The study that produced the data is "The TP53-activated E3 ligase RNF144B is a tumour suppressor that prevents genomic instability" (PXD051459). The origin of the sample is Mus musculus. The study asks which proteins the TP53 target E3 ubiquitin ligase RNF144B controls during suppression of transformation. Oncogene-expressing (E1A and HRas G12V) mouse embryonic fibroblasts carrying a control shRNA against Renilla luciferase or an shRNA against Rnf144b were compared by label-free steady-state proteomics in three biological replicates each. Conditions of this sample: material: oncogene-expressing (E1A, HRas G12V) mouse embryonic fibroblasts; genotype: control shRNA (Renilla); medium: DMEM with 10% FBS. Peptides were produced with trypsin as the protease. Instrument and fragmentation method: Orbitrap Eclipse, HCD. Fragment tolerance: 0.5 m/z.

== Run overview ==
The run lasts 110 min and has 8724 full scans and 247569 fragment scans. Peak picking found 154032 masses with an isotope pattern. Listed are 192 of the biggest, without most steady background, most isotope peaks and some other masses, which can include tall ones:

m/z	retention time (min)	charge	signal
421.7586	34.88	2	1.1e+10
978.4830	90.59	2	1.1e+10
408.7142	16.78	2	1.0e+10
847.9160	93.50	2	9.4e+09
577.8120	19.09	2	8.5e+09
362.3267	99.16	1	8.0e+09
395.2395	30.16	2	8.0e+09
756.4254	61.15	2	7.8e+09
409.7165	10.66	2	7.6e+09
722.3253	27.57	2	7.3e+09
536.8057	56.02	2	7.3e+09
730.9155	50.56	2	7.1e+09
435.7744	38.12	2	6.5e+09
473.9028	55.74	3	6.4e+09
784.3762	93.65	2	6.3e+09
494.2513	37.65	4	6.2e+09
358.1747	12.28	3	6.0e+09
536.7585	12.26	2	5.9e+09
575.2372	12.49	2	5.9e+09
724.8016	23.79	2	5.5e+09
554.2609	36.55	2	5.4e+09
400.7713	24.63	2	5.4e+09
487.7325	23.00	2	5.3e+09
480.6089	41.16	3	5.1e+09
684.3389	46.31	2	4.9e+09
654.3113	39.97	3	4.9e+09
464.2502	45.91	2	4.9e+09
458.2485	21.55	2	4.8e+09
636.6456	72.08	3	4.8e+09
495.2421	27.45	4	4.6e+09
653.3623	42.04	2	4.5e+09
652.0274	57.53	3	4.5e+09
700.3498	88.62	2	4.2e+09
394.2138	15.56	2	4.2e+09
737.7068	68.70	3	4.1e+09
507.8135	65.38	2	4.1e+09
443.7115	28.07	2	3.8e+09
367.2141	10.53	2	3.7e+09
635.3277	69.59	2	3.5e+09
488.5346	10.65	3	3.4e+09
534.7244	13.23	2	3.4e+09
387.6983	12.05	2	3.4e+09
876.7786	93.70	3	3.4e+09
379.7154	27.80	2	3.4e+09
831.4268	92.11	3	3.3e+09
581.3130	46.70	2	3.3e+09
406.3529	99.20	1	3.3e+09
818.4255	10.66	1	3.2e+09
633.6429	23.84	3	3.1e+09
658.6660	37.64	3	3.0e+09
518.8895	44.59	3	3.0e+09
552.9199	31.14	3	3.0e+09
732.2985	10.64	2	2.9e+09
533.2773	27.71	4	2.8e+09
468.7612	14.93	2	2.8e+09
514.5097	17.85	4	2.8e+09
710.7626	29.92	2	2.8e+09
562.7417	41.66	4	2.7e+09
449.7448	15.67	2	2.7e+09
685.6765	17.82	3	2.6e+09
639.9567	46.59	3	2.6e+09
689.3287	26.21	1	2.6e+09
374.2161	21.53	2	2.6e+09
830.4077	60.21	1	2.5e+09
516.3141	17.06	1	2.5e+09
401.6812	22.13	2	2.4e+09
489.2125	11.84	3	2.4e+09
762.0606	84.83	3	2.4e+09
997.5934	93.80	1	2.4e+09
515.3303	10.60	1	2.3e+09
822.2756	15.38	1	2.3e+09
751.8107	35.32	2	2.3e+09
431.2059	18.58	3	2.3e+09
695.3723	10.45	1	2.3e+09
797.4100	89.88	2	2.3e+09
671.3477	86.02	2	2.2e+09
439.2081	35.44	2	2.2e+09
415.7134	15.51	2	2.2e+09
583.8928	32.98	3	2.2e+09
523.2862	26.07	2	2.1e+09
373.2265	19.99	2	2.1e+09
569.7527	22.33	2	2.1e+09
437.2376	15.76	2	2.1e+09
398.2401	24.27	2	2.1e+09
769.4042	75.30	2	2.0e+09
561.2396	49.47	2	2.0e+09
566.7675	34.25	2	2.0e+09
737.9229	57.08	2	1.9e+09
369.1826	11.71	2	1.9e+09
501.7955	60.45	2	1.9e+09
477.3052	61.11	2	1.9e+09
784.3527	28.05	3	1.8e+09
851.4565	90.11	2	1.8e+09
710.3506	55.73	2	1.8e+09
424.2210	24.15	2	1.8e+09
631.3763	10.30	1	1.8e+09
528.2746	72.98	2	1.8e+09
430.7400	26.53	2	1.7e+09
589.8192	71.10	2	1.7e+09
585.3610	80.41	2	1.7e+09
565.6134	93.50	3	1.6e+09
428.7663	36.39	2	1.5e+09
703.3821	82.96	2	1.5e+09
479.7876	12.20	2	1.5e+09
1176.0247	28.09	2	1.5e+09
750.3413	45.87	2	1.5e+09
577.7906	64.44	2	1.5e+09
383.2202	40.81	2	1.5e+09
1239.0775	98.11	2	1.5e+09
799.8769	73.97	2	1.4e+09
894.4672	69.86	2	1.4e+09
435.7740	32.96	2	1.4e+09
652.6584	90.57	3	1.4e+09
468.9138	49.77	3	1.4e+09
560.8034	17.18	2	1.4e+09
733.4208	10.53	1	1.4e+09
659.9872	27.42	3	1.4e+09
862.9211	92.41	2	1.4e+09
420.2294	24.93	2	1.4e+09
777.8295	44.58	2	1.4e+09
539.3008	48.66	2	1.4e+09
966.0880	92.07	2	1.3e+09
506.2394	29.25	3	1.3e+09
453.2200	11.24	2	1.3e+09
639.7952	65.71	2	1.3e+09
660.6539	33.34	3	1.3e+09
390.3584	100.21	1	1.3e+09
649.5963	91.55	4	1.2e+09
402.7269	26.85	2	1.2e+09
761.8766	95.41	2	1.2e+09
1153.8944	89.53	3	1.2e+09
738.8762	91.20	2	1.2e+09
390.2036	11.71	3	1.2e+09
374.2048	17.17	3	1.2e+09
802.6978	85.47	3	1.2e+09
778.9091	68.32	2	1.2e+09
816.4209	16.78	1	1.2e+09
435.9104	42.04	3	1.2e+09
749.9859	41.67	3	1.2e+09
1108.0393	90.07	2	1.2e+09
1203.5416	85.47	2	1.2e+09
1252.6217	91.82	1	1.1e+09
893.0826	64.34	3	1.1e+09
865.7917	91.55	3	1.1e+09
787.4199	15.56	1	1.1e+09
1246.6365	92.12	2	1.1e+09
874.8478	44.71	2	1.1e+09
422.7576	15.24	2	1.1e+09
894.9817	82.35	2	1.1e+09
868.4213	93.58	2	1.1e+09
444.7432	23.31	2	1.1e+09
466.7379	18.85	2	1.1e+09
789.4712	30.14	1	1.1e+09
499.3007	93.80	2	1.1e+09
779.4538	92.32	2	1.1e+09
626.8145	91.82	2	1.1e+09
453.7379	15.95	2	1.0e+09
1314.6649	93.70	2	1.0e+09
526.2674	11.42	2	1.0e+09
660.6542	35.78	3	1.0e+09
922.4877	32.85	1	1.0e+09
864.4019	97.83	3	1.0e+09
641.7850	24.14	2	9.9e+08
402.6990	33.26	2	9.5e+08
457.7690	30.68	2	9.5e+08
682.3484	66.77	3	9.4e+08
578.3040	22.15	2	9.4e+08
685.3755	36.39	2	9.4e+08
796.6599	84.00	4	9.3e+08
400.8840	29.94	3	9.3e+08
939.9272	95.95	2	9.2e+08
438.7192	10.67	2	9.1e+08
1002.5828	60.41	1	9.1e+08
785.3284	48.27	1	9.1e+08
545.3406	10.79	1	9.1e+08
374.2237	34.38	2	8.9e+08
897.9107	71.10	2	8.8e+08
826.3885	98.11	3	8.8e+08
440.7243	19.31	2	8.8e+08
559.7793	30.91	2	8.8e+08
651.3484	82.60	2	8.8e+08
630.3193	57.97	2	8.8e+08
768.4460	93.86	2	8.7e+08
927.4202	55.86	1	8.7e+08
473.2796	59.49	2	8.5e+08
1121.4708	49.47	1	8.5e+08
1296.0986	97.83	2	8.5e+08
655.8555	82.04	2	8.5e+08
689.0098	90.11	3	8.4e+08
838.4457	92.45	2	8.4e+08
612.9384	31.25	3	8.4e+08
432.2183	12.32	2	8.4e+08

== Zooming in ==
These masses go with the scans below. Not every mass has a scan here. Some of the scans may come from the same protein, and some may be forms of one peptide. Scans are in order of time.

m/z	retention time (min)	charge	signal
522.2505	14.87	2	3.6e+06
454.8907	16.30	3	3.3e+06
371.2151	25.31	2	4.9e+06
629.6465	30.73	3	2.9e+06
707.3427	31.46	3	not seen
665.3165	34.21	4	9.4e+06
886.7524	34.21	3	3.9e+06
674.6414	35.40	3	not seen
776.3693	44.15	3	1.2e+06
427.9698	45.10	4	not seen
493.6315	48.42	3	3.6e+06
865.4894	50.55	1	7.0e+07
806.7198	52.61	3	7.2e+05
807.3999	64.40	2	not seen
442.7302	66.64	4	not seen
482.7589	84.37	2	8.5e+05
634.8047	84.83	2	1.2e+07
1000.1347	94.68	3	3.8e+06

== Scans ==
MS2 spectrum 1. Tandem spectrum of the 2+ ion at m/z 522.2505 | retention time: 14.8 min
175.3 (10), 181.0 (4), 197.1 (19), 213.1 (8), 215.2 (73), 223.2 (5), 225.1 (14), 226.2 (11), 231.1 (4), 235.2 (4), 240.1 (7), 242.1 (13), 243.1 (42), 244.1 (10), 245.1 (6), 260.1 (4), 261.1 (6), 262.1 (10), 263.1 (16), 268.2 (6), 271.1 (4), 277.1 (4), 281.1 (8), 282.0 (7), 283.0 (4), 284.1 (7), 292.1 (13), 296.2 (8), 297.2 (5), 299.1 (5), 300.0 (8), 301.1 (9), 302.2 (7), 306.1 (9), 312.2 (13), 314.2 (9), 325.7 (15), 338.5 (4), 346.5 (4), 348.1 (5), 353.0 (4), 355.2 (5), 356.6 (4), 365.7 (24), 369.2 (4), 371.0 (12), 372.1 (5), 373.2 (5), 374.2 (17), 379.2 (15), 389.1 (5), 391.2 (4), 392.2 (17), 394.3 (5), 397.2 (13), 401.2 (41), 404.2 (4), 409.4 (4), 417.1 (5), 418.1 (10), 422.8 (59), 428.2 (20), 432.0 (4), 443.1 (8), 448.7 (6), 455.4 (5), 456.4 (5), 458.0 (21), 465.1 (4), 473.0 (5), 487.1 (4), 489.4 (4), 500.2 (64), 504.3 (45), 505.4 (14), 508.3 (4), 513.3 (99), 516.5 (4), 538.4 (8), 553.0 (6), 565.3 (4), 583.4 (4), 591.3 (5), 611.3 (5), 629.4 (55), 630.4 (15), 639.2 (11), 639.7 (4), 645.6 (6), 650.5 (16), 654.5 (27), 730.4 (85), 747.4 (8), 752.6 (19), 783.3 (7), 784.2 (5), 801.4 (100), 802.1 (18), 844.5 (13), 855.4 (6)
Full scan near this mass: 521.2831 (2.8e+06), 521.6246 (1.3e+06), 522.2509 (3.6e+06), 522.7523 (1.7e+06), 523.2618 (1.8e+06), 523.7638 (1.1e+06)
Sequence: ELATEGMHR, secure, 99%
From: Leucine--tRNA ligase, cytoplasmic (Lars1, Q8BMJ2)
Fragment matches: y_7 (801.4) | p-18^2+ (513.3) | y_6 (730.4) | a_2 (215.2) | y_4 (500.2) | y_5 (629.4) | b_2 (243.1) | y_7^2+ (401.2) | y_6^2+ (365.7) | y_8^2+ (458.0) | y_5 isotope (630.4) | b_2-18 (225.1) | y_2 (312.2) | b_4-18 (397.2) | b_3 (314.2) | b_3-18 (296.2) | y_7-18 (783.3) | y_5-18 (611.3)

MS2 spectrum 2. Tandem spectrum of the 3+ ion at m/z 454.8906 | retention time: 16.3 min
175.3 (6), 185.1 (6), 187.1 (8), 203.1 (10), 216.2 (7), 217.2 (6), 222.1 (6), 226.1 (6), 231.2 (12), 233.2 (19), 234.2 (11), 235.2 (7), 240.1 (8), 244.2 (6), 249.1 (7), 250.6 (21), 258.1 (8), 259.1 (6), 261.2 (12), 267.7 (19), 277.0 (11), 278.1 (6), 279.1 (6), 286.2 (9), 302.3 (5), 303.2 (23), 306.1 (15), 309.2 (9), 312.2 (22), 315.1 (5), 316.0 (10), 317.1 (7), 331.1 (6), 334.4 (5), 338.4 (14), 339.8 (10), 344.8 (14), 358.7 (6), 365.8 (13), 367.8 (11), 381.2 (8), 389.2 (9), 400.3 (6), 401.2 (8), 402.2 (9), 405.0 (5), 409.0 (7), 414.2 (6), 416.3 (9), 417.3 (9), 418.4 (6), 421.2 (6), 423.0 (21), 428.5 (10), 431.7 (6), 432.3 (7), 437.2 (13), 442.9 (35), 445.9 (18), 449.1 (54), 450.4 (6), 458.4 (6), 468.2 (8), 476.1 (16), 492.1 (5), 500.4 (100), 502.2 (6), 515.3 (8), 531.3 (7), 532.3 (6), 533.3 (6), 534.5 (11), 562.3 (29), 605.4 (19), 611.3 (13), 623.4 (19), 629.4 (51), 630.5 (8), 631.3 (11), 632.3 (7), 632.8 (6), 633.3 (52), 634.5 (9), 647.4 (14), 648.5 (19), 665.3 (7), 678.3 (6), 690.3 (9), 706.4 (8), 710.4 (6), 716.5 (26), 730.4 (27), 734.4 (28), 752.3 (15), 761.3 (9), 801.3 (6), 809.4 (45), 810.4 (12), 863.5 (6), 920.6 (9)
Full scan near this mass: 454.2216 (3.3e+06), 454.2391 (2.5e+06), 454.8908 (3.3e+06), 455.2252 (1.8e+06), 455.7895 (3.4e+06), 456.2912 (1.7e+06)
Relative to scan 1, the neutral mass is about 319.16 Da heavier. The peaks in common include scan 1's y_2, y_4, y_5, y_6, y_6^2+, y_7 and y_7^2+. Shifted by that mass: that scan's b_2 to 562.3 (b_4 here), b_3 to 633.3 (b_5 here).
Sequence: YRELATEGMHR, secure, 99%
From: Leucine--tRNA ligase, cytoplasmic (Lars1, Q8BMJ2)
Fragment matches: y_4 (500.4) | b_5 (633.3) | y_5 (629.4) | y_3 (442.9) | b_4 (562.3) | b_6 (734.4) | y_6 (730.4) | b_2-17 (303.2) | y_2 (312.2) | y_6^2+ (365.8) | b_6^2+ (367.8) | b_5 isotope (634.5) | b_8 (920.6) | y_7^2+ (401.2) | y_5 isotope (630.5) | b_7 (863.5) | y_7 (801.3)

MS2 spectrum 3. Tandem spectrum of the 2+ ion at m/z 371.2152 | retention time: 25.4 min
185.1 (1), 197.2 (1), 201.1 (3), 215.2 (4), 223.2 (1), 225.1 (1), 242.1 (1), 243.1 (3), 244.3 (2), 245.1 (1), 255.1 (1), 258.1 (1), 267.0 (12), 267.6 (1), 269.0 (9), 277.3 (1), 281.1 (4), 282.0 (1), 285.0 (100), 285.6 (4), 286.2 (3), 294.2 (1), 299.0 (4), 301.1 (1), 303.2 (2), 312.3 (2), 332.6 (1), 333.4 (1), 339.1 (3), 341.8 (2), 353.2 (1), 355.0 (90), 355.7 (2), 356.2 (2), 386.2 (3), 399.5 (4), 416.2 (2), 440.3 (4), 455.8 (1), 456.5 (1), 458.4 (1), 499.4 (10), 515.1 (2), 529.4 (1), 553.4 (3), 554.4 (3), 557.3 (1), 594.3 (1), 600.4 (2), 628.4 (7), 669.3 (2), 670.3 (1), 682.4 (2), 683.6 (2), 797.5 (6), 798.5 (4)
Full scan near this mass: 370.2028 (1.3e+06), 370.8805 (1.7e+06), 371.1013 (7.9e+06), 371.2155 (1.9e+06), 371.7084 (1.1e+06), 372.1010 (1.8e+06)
Sequence: no reliable match

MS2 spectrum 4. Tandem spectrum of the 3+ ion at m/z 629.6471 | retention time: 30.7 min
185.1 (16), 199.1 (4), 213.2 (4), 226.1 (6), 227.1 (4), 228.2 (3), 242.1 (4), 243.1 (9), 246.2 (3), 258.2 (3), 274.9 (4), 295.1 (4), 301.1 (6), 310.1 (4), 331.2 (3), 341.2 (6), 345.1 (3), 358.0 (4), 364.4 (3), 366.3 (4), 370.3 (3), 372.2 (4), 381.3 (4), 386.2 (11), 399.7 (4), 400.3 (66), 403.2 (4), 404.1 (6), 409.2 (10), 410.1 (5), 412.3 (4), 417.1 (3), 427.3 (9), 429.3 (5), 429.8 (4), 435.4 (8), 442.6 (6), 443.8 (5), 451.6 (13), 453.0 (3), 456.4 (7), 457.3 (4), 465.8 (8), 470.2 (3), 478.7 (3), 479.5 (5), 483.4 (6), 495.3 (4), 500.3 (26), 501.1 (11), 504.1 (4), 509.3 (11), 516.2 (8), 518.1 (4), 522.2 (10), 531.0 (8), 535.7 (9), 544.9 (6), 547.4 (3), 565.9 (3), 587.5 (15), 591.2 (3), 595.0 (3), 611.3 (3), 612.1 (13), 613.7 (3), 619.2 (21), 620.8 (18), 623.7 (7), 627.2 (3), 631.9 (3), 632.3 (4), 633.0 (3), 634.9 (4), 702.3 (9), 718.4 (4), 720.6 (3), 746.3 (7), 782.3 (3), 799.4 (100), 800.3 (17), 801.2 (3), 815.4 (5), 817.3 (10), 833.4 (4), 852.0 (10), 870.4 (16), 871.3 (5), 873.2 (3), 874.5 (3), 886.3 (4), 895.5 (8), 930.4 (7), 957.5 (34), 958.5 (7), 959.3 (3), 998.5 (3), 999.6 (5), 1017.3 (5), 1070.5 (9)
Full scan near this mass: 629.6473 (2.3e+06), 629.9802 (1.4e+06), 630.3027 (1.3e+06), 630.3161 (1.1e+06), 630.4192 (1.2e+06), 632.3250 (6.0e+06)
Sequence: PSPEHAPTISAPDASGPQK, secure, 99%
From: Peroxisomal biogenesis factor 19 (Pex19, Q8VCI5)
Fragment matches: y_8 (799.4) | y_8^2+ (400.3) | y_10 (957.5) | b_10-18^2+ (500.3) | b_6 (619.2) | y_8 isotope (800.3) | b_2 (185.1) | y_9 (870.4) | b_10^2+ (509.3) | b_8 (817.3) | b_8^2+ (409.2) | y_17^2+ (852.0) | y_11^2+ or b_11-18^2+ (535.7) | y_11 (1070.5) | y_7 (702.3) | y_5 (516.2) | y_10 isotope (958.5) | b_9 (930.4) | y_4 (429.3) | y_9 isotope (871.3) | y_3 (372.2)

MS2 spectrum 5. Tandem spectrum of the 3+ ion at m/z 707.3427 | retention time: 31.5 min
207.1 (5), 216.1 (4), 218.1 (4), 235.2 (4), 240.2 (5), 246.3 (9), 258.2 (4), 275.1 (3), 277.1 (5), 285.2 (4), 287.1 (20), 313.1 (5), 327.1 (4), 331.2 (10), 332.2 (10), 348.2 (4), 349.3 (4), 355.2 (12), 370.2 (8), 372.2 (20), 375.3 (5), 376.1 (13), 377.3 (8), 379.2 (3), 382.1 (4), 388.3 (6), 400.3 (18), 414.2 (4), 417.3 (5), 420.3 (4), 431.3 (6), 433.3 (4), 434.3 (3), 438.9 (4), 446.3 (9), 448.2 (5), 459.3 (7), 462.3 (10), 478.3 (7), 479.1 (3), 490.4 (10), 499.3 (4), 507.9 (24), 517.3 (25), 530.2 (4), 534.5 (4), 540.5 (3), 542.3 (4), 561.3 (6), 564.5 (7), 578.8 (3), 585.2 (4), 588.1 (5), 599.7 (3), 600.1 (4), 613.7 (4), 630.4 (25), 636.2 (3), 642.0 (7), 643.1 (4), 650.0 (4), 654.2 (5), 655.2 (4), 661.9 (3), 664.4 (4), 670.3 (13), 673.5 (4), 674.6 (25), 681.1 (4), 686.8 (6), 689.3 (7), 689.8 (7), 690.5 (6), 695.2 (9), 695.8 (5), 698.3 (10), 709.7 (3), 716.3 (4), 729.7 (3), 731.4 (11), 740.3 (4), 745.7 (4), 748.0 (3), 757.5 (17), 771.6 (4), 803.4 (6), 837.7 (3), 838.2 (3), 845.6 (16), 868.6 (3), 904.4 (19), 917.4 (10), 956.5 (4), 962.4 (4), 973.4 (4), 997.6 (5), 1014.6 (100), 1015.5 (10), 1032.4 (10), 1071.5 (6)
Sequence: RQQEQSFQDQNTLAAEAR, secure, 99%
From: tRNA-splicing endonuclease subunit Sen34 (Tsen34, Q8BMZ5)
Fragment matches: b_8-18 (1014.6) | y_5 (517.3) | y_6 (630.4) | b_7 (904.4) | b_6 (757.5) | y_8 (845.6) | b_5 (670.3) | y_7 (731.4) | b_8 (1032.4) | b_8-18 isotope (1015.5) | y_2 (246.3) | y_4 (446.3) | b_11^2+ (695.2) | y_3 (375.3) | b_4 (542.3) | b_2 (285.2)

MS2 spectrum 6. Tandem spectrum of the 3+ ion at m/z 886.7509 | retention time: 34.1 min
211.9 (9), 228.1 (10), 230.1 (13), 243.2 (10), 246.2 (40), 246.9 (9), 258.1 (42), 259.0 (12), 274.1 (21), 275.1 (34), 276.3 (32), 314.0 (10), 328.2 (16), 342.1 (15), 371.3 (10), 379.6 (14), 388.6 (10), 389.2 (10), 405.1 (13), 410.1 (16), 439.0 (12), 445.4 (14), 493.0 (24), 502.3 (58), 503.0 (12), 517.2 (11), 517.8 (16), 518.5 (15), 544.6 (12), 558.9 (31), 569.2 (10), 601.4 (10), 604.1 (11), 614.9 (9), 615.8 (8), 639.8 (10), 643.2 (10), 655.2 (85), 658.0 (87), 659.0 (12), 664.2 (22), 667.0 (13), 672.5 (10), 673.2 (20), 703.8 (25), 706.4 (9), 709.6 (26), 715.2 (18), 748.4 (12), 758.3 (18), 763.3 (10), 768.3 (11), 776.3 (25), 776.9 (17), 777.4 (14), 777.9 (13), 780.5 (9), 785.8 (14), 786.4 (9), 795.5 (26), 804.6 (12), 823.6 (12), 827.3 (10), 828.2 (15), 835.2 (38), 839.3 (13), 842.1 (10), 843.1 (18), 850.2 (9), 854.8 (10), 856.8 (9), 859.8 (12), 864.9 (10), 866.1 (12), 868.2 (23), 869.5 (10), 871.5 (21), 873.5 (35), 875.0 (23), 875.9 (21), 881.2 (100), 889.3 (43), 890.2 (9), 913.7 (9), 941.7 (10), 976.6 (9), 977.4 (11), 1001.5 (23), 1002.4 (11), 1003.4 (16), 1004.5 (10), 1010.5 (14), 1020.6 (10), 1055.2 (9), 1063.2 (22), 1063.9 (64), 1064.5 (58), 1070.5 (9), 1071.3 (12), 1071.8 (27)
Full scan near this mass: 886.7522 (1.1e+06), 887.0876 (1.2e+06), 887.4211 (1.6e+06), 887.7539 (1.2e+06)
Sequence: HHNQSTAINLNNPESQSMHLETR, secure, 99%
From: Eukaryotic translation initiation factor 3 subunit A (Eif3a, P23116)
Fragment matches: y_11^2+ (658.0) | y_5 (655.2) | b_9^2+ (502.3) | b_8 (889.3) | y_7 (873.5) | b_2 (275.1) | b_10^2+ (558.9) | b_7 (776.3) | y_8 (1001.5) | b_7-18 (758.3) | b_9 (1003.4) | b_8^2+ (445.4) | b_14^2+ (785.8) | y_3 (405.1) | b_4 (517.2) | b_5 (604.1) | y_17^2+ (977.4) | b_3 (389.2) | b_9 isotope (1004.5) | y_6 (786.4) | b_8 isotope (890.2)

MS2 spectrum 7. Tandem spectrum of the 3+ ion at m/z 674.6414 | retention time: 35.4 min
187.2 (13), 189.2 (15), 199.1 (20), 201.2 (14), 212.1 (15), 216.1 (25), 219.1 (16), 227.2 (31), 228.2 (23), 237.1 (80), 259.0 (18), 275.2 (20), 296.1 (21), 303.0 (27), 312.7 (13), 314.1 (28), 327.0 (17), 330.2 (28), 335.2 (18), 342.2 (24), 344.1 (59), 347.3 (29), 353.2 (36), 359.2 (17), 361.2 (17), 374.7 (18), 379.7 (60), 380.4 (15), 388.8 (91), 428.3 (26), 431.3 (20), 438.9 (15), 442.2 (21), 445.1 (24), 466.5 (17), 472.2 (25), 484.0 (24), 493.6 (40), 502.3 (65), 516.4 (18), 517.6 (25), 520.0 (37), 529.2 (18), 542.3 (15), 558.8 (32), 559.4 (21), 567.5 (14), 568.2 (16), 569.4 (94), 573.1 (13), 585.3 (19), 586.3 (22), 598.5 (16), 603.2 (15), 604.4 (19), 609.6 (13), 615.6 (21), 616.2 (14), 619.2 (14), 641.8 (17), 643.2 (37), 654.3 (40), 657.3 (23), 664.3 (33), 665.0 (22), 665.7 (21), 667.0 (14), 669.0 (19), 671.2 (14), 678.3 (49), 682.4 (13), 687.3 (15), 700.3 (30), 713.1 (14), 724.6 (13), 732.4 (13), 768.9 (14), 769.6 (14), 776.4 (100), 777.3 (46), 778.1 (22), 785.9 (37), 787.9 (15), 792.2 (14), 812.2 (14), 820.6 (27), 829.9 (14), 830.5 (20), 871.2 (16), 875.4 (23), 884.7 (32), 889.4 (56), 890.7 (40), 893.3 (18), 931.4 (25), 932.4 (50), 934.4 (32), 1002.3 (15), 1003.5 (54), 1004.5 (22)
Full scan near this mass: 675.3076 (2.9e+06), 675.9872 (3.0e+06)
Against scan 6, this peptide measures about 636.33 Da lighter. Shared peaks include that scan's b_7, b_8, b_9, b_9^2+, b_10^2+ and b_14^2+. Moved by the same mass: that scan's y_7 to 237.1 (y_2 here).
Sequence: HHNQSTAINLNNPESQSM, secure, 99%
From: Eukaryotic translation initiation factor 3 subunit A (Eif3a, P23116)
Fragment matches: b_7 (776.4) | b_7^2+ (388.8) | y_2 (237.1) | b_9^2+ (502.3) | b_8 (889.4) | b_9 (1003.5) | y_6 (678.3) | b_7 isotope (777.3) | b_14^2+ (785.9) | b_6^2+ (353.2) | b_10^2+ (558.8) | b_5-18 (586.3) | b_9 isotope (1004.5) | y_2-18 (219.1) | b_6-18 (687.3)

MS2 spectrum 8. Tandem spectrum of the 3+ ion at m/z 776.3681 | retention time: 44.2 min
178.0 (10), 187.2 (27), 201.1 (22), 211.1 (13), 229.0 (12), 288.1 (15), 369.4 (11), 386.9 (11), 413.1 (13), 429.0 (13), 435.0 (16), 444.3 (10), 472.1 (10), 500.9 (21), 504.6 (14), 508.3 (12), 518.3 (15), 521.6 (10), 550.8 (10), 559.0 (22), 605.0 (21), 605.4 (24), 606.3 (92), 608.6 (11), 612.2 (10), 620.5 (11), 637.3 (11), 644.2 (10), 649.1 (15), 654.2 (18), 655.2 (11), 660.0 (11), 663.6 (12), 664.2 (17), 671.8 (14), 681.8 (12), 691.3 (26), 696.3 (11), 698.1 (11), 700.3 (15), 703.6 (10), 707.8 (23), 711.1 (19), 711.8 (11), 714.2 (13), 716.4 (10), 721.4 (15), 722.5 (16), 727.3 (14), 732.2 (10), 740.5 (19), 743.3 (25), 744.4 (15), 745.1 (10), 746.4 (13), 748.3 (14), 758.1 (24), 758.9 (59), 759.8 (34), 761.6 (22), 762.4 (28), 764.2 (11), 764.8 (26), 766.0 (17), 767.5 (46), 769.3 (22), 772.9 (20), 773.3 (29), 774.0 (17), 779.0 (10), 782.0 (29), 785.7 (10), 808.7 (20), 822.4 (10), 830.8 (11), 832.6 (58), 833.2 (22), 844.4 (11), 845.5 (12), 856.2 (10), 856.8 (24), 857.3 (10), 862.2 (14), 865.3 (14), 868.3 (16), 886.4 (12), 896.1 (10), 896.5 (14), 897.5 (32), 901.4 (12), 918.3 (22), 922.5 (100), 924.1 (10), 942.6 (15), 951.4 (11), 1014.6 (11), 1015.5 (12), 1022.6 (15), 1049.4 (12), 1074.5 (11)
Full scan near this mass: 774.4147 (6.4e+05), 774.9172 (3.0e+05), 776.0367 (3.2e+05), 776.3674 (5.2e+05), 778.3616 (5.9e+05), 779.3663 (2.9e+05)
Sequence: unidentified

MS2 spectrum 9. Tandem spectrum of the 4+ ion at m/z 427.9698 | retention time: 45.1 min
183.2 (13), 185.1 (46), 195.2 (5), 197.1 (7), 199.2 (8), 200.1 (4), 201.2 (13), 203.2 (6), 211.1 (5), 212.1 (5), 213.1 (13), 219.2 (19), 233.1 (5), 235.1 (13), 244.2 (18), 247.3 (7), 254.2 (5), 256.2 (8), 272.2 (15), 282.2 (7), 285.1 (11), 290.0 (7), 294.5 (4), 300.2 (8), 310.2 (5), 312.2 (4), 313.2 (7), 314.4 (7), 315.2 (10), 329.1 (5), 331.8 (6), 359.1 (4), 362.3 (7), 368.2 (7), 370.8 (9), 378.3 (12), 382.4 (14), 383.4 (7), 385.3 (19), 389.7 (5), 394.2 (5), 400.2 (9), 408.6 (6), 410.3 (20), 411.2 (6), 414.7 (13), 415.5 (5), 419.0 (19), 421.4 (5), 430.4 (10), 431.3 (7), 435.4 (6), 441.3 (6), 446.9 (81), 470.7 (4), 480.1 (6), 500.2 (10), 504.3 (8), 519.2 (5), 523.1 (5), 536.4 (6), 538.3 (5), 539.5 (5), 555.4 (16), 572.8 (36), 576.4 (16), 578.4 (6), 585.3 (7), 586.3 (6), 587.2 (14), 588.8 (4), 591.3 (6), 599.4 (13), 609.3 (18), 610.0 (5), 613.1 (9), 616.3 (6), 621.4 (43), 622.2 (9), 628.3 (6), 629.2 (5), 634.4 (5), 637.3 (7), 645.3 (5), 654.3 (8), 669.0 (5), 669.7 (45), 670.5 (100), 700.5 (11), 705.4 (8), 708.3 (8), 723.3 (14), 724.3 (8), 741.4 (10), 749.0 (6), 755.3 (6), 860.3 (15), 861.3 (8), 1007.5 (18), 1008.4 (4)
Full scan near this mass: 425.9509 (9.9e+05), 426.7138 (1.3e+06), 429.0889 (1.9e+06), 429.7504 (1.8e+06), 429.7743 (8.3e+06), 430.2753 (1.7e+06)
Sequence: VLSAPPHFHFGQTN[Deamidated]R, probable, 90%; or VLSAPPHFHFGQ[Deamidated]TNR, outside chance, 5%
From: Elongation factor 1-gamma (Eef1g, Q9D8N0)
Fragment matches (first sequence): y_11^3+ (446.9) | a_2 (185.1) | y_11^2+ (669.7) | y_10^2+ (621.4) | y_9^2+ (572.8) | y_8 (1007.5) | y_5 (576.4) | y_7 (860.3) | a_3 (272.2) | y_6 (723.3) | y_9^3+ (382.4) | b_2 (213.1) | y_10^3+ (414.7) | y_12^2+ or y_6-18 (705.4) | y_7 isotope (861.3) | y_6 isotope (724.3) | b_3 (300.2) | y_8^2+ (504.3) | b_3-18 (282.2) | y_13^2+ (749.0) | b_2-18 (195.2) | y_4 (519.2) | y_8 isotope (1008.4)

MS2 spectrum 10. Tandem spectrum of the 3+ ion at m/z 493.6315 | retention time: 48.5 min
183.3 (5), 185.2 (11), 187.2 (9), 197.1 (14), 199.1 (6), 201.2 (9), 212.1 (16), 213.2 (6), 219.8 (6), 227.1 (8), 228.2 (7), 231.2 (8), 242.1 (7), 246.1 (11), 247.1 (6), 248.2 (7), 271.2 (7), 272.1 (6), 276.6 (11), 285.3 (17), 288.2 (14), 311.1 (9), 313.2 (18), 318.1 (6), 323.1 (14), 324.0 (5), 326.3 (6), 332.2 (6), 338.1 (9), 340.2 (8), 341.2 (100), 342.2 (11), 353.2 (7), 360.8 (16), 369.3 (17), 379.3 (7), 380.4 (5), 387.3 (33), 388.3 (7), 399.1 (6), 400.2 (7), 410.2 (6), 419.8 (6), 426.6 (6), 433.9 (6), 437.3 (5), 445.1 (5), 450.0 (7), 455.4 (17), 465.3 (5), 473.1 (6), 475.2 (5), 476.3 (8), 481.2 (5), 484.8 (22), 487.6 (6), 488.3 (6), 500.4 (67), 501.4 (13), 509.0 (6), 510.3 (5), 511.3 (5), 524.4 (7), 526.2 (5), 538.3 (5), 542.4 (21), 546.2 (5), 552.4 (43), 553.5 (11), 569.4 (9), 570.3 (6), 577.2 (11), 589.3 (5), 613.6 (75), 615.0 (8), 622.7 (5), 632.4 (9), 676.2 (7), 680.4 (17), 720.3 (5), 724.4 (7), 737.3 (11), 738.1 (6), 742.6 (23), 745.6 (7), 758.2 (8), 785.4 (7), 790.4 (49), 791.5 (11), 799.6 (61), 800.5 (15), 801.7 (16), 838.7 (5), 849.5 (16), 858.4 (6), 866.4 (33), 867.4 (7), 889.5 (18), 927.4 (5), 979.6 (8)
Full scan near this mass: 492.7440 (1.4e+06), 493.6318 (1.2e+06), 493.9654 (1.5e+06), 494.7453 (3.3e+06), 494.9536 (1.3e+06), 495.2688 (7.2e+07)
Sequence: RAIPNQGEILVIR, secure, 99%
From: Dynamin-2 (Dnm2, P39054)
Fragment matches: y_5 (613.6) | y_4 (500.4) | y_7 (799.6) | b_5 (552.4) | b_8 (866.4) | y_3 (387.3) | y_6 (742.6) | a_3 (313.2) | b_7^2+ or y_3-18 (369.3) | b_6 (680.4) | y_8-18^2+ (455.4) | b_8-17 (849.5) | y_7 isotope (800.5) | y_2 (288.2) | y_4 isotope (501.4) | b_5 isotope (553.5) | b_5^2+ (276.6) | b_9 (979.6) | b_8 isotope (867.4) | y_3 isotope (388.3) | y_2-17 (271.2)

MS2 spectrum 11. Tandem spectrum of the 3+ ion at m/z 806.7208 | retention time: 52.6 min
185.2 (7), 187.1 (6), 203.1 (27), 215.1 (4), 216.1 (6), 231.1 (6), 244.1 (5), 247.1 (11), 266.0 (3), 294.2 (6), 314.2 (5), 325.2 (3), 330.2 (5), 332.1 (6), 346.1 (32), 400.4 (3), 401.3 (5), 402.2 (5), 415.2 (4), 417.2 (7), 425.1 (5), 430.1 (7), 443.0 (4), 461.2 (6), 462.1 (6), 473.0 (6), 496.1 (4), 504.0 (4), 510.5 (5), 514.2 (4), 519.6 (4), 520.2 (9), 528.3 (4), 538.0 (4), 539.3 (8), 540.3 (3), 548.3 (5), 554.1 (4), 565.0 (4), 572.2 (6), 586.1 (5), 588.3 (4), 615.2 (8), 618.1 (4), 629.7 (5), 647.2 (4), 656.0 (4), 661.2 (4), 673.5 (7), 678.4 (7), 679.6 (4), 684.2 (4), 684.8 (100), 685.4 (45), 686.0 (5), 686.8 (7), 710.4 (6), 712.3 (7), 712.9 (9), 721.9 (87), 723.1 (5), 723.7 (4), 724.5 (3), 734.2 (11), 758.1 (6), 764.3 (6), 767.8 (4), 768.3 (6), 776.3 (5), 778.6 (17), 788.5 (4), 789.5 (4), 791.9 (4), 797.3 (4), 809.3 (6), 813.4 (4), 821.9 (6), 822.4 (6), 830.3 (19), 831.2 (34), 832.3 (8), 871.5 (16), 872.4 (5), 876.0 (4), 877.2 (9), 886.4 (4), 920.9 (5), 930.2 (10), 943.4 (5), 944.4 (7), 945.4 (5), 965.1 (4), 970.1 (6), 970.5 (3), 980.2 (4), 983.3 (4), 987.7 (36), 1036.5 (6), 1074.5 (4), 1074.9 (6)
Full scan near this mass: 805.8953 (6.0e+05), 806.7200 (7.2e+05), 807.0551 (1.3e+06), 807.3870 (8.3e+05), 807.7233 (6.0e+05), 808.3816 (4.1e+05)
Sequence: VMDVDSESLPSSSNVHSVSSNLK, secure, 99%
From: DNA excision repair protein ERCC-5 (Ercc5, P35689)
Fragment matches: y_14^2+ (721.9) | y_19^2+ (987.7) | b_3 (346.1) | a_2 (203.1) | y_15^2+ (778.6) | y_8 (871.5) | y_7 (734.2) | y_18^2+ (930.2) | y_14-18^2+ (712.9) | b_12-18^2+ (615.2) | y_4 (461.2) | b_2 (231.1) | y_5 (548.3) | b_7 (776.3) | y_8 isotope (872.4)

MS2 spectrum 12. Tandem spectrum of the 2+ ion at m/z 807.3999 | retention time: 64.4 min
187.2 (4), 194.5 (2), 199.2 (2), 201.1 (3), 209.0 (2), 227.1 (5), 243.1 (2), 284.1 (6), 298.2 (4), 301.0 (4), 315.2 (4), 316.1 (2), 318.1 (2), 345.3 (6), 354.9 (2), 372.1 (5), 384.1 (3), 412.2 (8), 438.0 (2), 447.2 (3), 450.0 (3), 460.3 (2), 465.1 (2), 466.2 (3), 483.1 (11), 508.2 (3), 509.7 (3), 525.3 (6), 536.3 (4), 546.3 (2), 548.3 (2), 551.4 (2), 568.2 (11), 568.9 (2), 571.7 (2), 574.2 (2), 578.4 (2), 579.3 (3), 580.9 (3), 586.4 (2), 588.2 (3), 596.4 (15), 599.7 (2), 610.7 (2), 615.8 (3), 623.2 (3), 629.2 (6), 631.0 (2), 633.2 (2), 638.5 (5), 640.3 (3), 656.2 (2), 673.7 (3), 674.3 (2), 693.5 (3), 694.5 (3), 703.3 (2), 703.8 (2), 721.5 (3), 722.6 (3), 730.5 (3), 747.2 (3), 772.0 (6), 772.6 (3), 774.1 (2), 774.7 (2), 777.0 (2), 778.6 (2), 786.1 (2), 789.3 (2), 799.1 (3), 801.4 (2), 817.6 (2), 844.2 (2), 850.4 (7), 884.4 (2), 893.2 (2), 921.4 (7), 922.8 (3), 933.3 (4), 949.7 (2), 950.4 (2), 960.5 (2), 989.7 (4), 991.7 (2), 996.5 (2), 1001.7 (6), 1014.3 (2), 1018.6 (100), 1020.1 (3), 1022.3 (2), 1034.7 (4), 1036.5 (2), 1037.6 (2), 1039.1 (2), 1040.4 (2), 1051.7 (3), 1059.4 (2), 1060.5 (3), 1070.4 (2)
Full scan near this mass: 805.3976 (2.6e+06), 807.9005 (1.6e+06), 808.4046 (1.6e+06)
Sequence: APEGQLPAFNEDGLR, secure, 99%
From: DNA replication complex GINS protein PSF1 (Gins1, Q9CZ15)
Fragment matches: y_9 (1018.6) | b_6 (596.4) | a_6 (568.2) | b_5 (483.1) | y_8 (921.4) | y_7 (850.4) | y_3 (345.3) | b_3 (298.2) | b_7 (693.5) | b_6-17 (579.3) | b_5-17 (466.2) | y_4 (460.3) | b_6-18 (578.4)

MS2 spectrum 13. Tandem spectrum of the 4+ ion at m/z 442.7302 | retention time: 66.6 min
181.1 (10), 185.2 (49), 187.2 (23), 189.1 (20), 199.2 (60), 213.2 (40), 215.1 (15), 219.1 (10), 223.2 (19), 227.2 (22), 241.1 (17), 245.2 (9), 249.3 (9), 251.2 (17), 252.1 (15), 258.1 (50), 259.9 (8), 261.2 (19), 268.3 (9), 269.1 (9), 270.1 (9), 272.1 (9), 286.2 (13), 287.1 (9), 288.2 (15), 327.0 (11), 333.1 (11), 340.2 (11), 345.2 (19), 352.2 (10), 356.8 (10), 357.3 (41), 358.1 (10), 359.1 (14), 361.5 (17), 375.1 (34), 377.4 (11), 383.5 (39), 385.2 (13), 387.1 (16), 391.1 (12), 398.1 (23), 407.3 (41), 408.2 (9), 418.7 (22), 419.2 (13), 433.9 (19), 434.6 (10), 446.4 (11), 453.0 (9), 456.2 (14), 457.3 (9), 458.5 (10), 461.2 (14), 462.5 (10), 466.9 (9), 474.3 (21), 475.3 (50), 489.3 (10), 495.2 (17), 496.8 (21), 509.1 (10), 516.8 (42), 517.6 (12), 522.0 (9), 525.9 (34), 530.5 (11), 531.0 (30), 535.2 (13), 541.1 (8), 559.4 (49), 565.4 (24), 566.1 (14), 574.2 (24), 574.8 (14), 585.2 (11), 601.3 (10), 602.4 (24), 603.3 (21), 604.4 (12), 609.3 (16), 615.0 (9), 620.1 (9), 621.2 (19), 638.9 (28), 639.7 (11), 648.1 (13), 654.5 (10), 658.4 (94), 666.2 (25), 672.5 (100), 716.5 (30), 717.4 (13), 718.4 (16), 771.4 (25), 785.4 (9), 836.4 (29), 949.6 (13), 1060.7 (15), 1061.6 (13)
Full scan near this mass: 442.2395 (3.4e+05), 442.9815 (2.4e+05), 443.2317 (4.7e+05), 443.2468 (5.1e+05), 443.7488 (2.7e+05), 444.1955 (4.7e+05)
Sequence: STWVFPTLGIMHHNK, secure, 99%
From: Elongation factor 1-gamma (Eef1g, Q9D8N0)
Fragment matches: y_8^2+ (475.3) | y_10^3+ (383.5) | y_9^2+ (525.9) | b_3 (375.1) | y_7 (836.4) | y_5 (666.2) | y_10^2+ (574.2) | y_3 (398.1) | y_7^2+ (418.7) | b_4 (474.3) | b_2 (189.1) | y_2 (261.2) | b_5 (621.2) | b_9^2+ (495.2) | b_6 (718.4) | y_4 (535.2)

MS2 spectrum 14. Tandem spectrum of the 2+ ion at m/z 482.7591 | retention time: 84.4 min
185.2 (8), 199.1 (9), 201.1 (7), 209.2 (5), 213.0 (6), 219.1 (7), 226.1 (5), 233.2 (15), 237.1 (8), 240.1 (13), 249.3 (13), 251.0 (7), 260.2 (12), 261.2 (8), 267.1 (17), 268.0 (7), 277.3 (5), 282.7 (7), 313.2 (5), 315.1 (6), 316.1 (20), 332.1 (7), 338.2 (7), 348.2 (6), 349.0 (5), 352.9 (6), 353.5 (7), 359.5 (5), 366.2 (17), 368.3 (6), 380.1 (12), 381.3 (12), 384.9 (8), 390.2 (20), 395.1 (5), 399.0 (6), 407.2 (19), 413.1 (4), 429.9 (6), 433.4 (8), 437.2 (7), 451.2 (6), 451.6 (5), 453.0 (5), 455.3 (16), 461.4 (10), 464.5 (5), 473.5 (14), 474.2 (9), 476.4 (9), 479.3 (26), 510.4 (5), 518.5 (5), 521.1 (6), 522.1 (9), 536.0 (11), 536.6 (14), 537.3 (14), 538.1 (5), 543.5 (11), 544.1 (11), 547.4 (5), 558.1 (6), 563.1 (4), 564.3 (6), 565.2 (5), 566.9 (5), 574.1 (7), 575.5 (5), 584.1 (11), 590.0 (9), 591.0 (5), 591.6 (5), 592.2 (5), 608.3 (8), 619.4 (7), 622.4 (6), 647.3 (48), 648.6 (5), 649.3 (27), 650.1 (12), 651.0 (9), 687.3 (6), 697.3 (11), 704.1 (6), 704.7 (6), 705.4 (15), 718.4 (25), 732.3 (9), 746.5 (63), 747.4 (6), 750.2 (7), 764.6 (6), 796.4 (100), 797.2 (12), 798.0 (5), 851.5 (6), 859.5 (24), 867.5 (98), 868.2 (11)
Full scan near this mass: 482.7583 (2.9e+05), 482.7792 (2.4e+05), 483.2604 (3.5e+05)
Sequence: [Gln->pyro-Glu]-QGVLEHVLS, secure, 98%
From: DNA replication complex GINS protein PSF1 (Gins1, Q9CZ15)
Fragment matches: y_7 (796.4) | b_7 (746.5) | b_6 (647.3) | b_8 (859.5) | y_4 (455.3) | a_3 (240.1) | b_4 (381.3) | b_7 isotope (747.4)

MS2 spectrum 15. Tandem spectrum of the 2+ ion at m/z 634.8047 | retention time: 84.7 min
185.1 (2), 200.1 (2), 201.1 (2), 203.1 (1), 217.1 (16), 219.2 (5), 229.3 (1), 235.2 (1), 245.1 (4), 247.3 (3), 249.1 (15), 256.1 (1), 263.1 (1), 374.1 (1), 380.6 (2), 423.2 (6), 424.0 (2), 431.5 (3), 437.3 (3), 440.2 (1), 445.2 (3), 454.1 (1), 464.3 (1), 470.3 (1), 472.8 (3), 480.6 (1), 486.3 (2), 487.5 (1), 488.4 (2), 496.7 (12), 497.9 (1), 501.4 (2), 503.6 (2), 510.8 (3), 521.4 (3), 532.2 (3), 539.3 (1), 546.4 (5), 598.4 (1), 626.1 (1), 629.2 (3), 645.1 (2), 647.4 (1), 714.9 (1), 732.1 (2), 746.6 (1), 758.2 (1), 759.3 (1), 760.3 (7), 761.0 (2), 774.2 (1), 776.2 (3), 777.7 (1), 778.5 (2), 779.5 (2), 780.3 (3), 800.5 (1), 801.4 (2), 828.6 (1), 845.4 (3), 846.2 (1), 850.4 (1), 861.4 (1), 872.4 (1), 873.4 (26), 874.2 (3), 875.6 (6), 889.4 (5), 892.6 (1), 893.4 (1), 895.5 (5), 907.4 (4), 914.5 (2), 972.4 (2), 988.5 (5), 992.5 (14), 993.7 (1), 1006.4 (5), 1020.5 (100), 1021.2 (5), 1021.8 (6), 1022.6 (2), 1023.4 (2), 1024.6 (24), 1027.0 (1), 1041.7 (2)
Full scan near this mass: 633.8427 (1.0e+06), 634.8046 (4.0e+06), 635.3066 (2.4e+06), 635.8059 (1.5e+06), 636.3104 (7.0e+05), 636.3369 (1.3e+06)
Sequence: MLEDRDLFVM, secure, 99%
From: Eukaryotic translation initiation factor 3 subunit A (Eif3a, P23116)
Fragment matches: b_8 (1020.5) | b_7 (873.4) | y_8 (1024.6) | a_2 (217.1) | y_2 (249.1) | a_8 (992.5) | b_6 (760.3) | y_8-18 (1006.4) | y_7 (895.5) | b_2 (245.1) | y_6 (780.3) | a_7 (845.4)

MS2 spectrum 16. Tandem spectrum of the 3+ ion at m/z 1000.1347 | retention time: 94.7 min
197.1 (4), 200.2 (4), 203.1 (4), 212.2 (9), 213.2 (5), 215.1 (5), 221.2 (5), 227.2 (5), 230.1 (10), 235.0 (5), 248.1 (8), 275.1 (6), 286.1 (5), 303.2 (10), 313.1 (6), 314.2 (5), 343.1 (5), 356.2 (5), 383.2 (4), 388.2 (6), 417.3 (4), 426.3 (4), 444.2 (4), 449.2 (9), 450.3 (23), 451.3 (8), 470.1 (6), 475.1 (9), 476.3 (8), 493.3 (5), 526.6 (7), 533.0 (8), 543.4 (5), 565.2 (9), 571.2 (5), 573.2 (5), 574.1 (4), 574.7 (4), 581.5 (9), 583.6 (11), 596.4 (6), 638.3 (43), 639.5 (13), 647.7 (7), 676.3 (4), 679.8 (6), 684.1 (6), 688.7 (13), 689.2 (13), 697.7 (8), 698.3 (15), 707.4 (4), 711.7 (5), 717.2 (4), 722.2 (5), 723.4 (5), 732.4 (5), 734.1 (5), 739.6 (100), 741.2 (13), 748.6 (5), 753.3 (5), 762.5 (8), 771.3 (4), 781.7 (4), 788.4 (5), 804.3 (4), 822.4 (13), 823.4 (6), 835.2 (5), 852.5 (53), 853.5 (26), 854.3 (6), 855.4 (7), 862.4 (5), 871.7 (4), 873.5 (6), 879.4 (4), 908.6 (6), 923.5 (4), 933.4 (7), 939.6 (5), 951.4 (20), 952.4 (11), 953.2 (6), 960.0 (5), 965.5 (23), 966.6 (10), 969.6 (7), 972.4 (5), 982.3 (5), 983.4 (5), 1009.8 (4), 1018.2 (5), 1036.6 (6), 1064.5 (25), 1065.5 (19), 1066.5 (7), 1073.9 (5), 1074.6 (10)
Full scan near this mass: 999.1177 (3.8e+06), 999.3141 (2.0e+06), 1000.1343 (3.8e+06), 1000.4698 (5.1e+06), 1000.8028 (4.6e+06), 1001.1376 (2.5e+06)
Sequence: EYRFPEELTQTFMSC[Carbamidomethyl]NLITGMFQR, secure, 99%
From: Elongation factor 1-gamma (Eef1g, Q9D8N0)
Fragment matches: y_6 (739.6) | y_7 (852.5) | y_5 (638.3) | b_8 (1064.5) | y_3 (450.3) | y_8 (965.5) | b_7 (951.4) | b_8 isotope (1065.5) | y_5 isotope (639.5) | b_6 (822.4) | b_7 isotope (952.4) | b_9^2+ (583.6) | y_2 (303.2) | y_8 isotope (966.6) | b_3 (449.2) | b_12-18^2+ (762.5) | y_3 isotope (451.3) | b_7-18 (933.4) | b_2-18 (275.1) | b_6 isotope (823.4) | b_4 (596.4)

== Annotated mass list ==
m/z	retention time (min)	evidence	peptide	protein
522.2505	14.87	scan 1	ELATEGMHR	Lars1
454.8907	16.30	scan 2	YRELATEGMHR	Lars1
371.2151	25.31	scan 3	unlabelled	-
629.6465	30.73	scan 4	PSPEHAPTISAPDASGPQK	Pex19
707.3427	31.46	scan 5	RQQEQSFQDQNTLAAEAR	Tsen34
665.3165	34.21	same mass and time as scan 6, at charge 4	HHNQSTAINLNNPESQSMHLETR	Eif3a
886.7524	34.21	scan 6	HHNQSTAINLNNPESQSMHLETR	Eif3a
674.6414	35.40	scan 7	HHNQSTAINLNNPESQSM	Eif3a
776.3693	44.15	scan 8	unlabelled	-
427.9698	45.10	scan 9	VLSAPPHFHFGQTN[Deamidated]R (site uncertain)	Eef1g
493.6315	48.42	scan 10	RAIPNQGEILVIR	Dnm2
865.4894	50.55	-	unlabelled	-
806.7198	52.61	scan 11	VMDVDSESLPSSSNVHSVSSNLK	Ercc5
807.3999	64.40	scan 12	APEGQLPAFNEDGLR	Gins1
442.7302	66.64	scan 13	STWVFPTLGIMHHNK	Eef1g
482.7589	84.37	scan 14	[Gln->pyro-Glu]-QGVLEHVLS	Gins1
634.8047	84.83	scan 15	MLEDRDLFVM	Eif3a
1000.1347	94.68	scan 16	EYRFPEELTQTFMSC[Carbamidomethyl]NLITGMFQR	Eef1g

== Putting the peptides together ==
- Scans 1 and 2: 2 peptides of Leucine--tRNA ligase, cytoplasmic (Lars1, Q8BMJ2). These scans cover residues 837-847 of its 1178 residues.
- Scans 6, 7 and 15: 3 peptides of Eukaryotic translation initiation factor 3 subunit A (Eif3a, P23116). These scans cover residues 211-233 and 753-762 of its 1344 residues.
- Scans 9, 13 and 16: 3 peptides of Elongation factor 1-gamma (Eef1g, Q9D8N0). These scans cover residues 31-45, 111-125 and 325-348 of its 437 residues.
- Scans 12 and 14: 2 peptides of DNA replication complex GINS protein PSF1 (Gins1, Q9CZ15). These scans cover residues 16-30 and 188-196 of its 196 residues.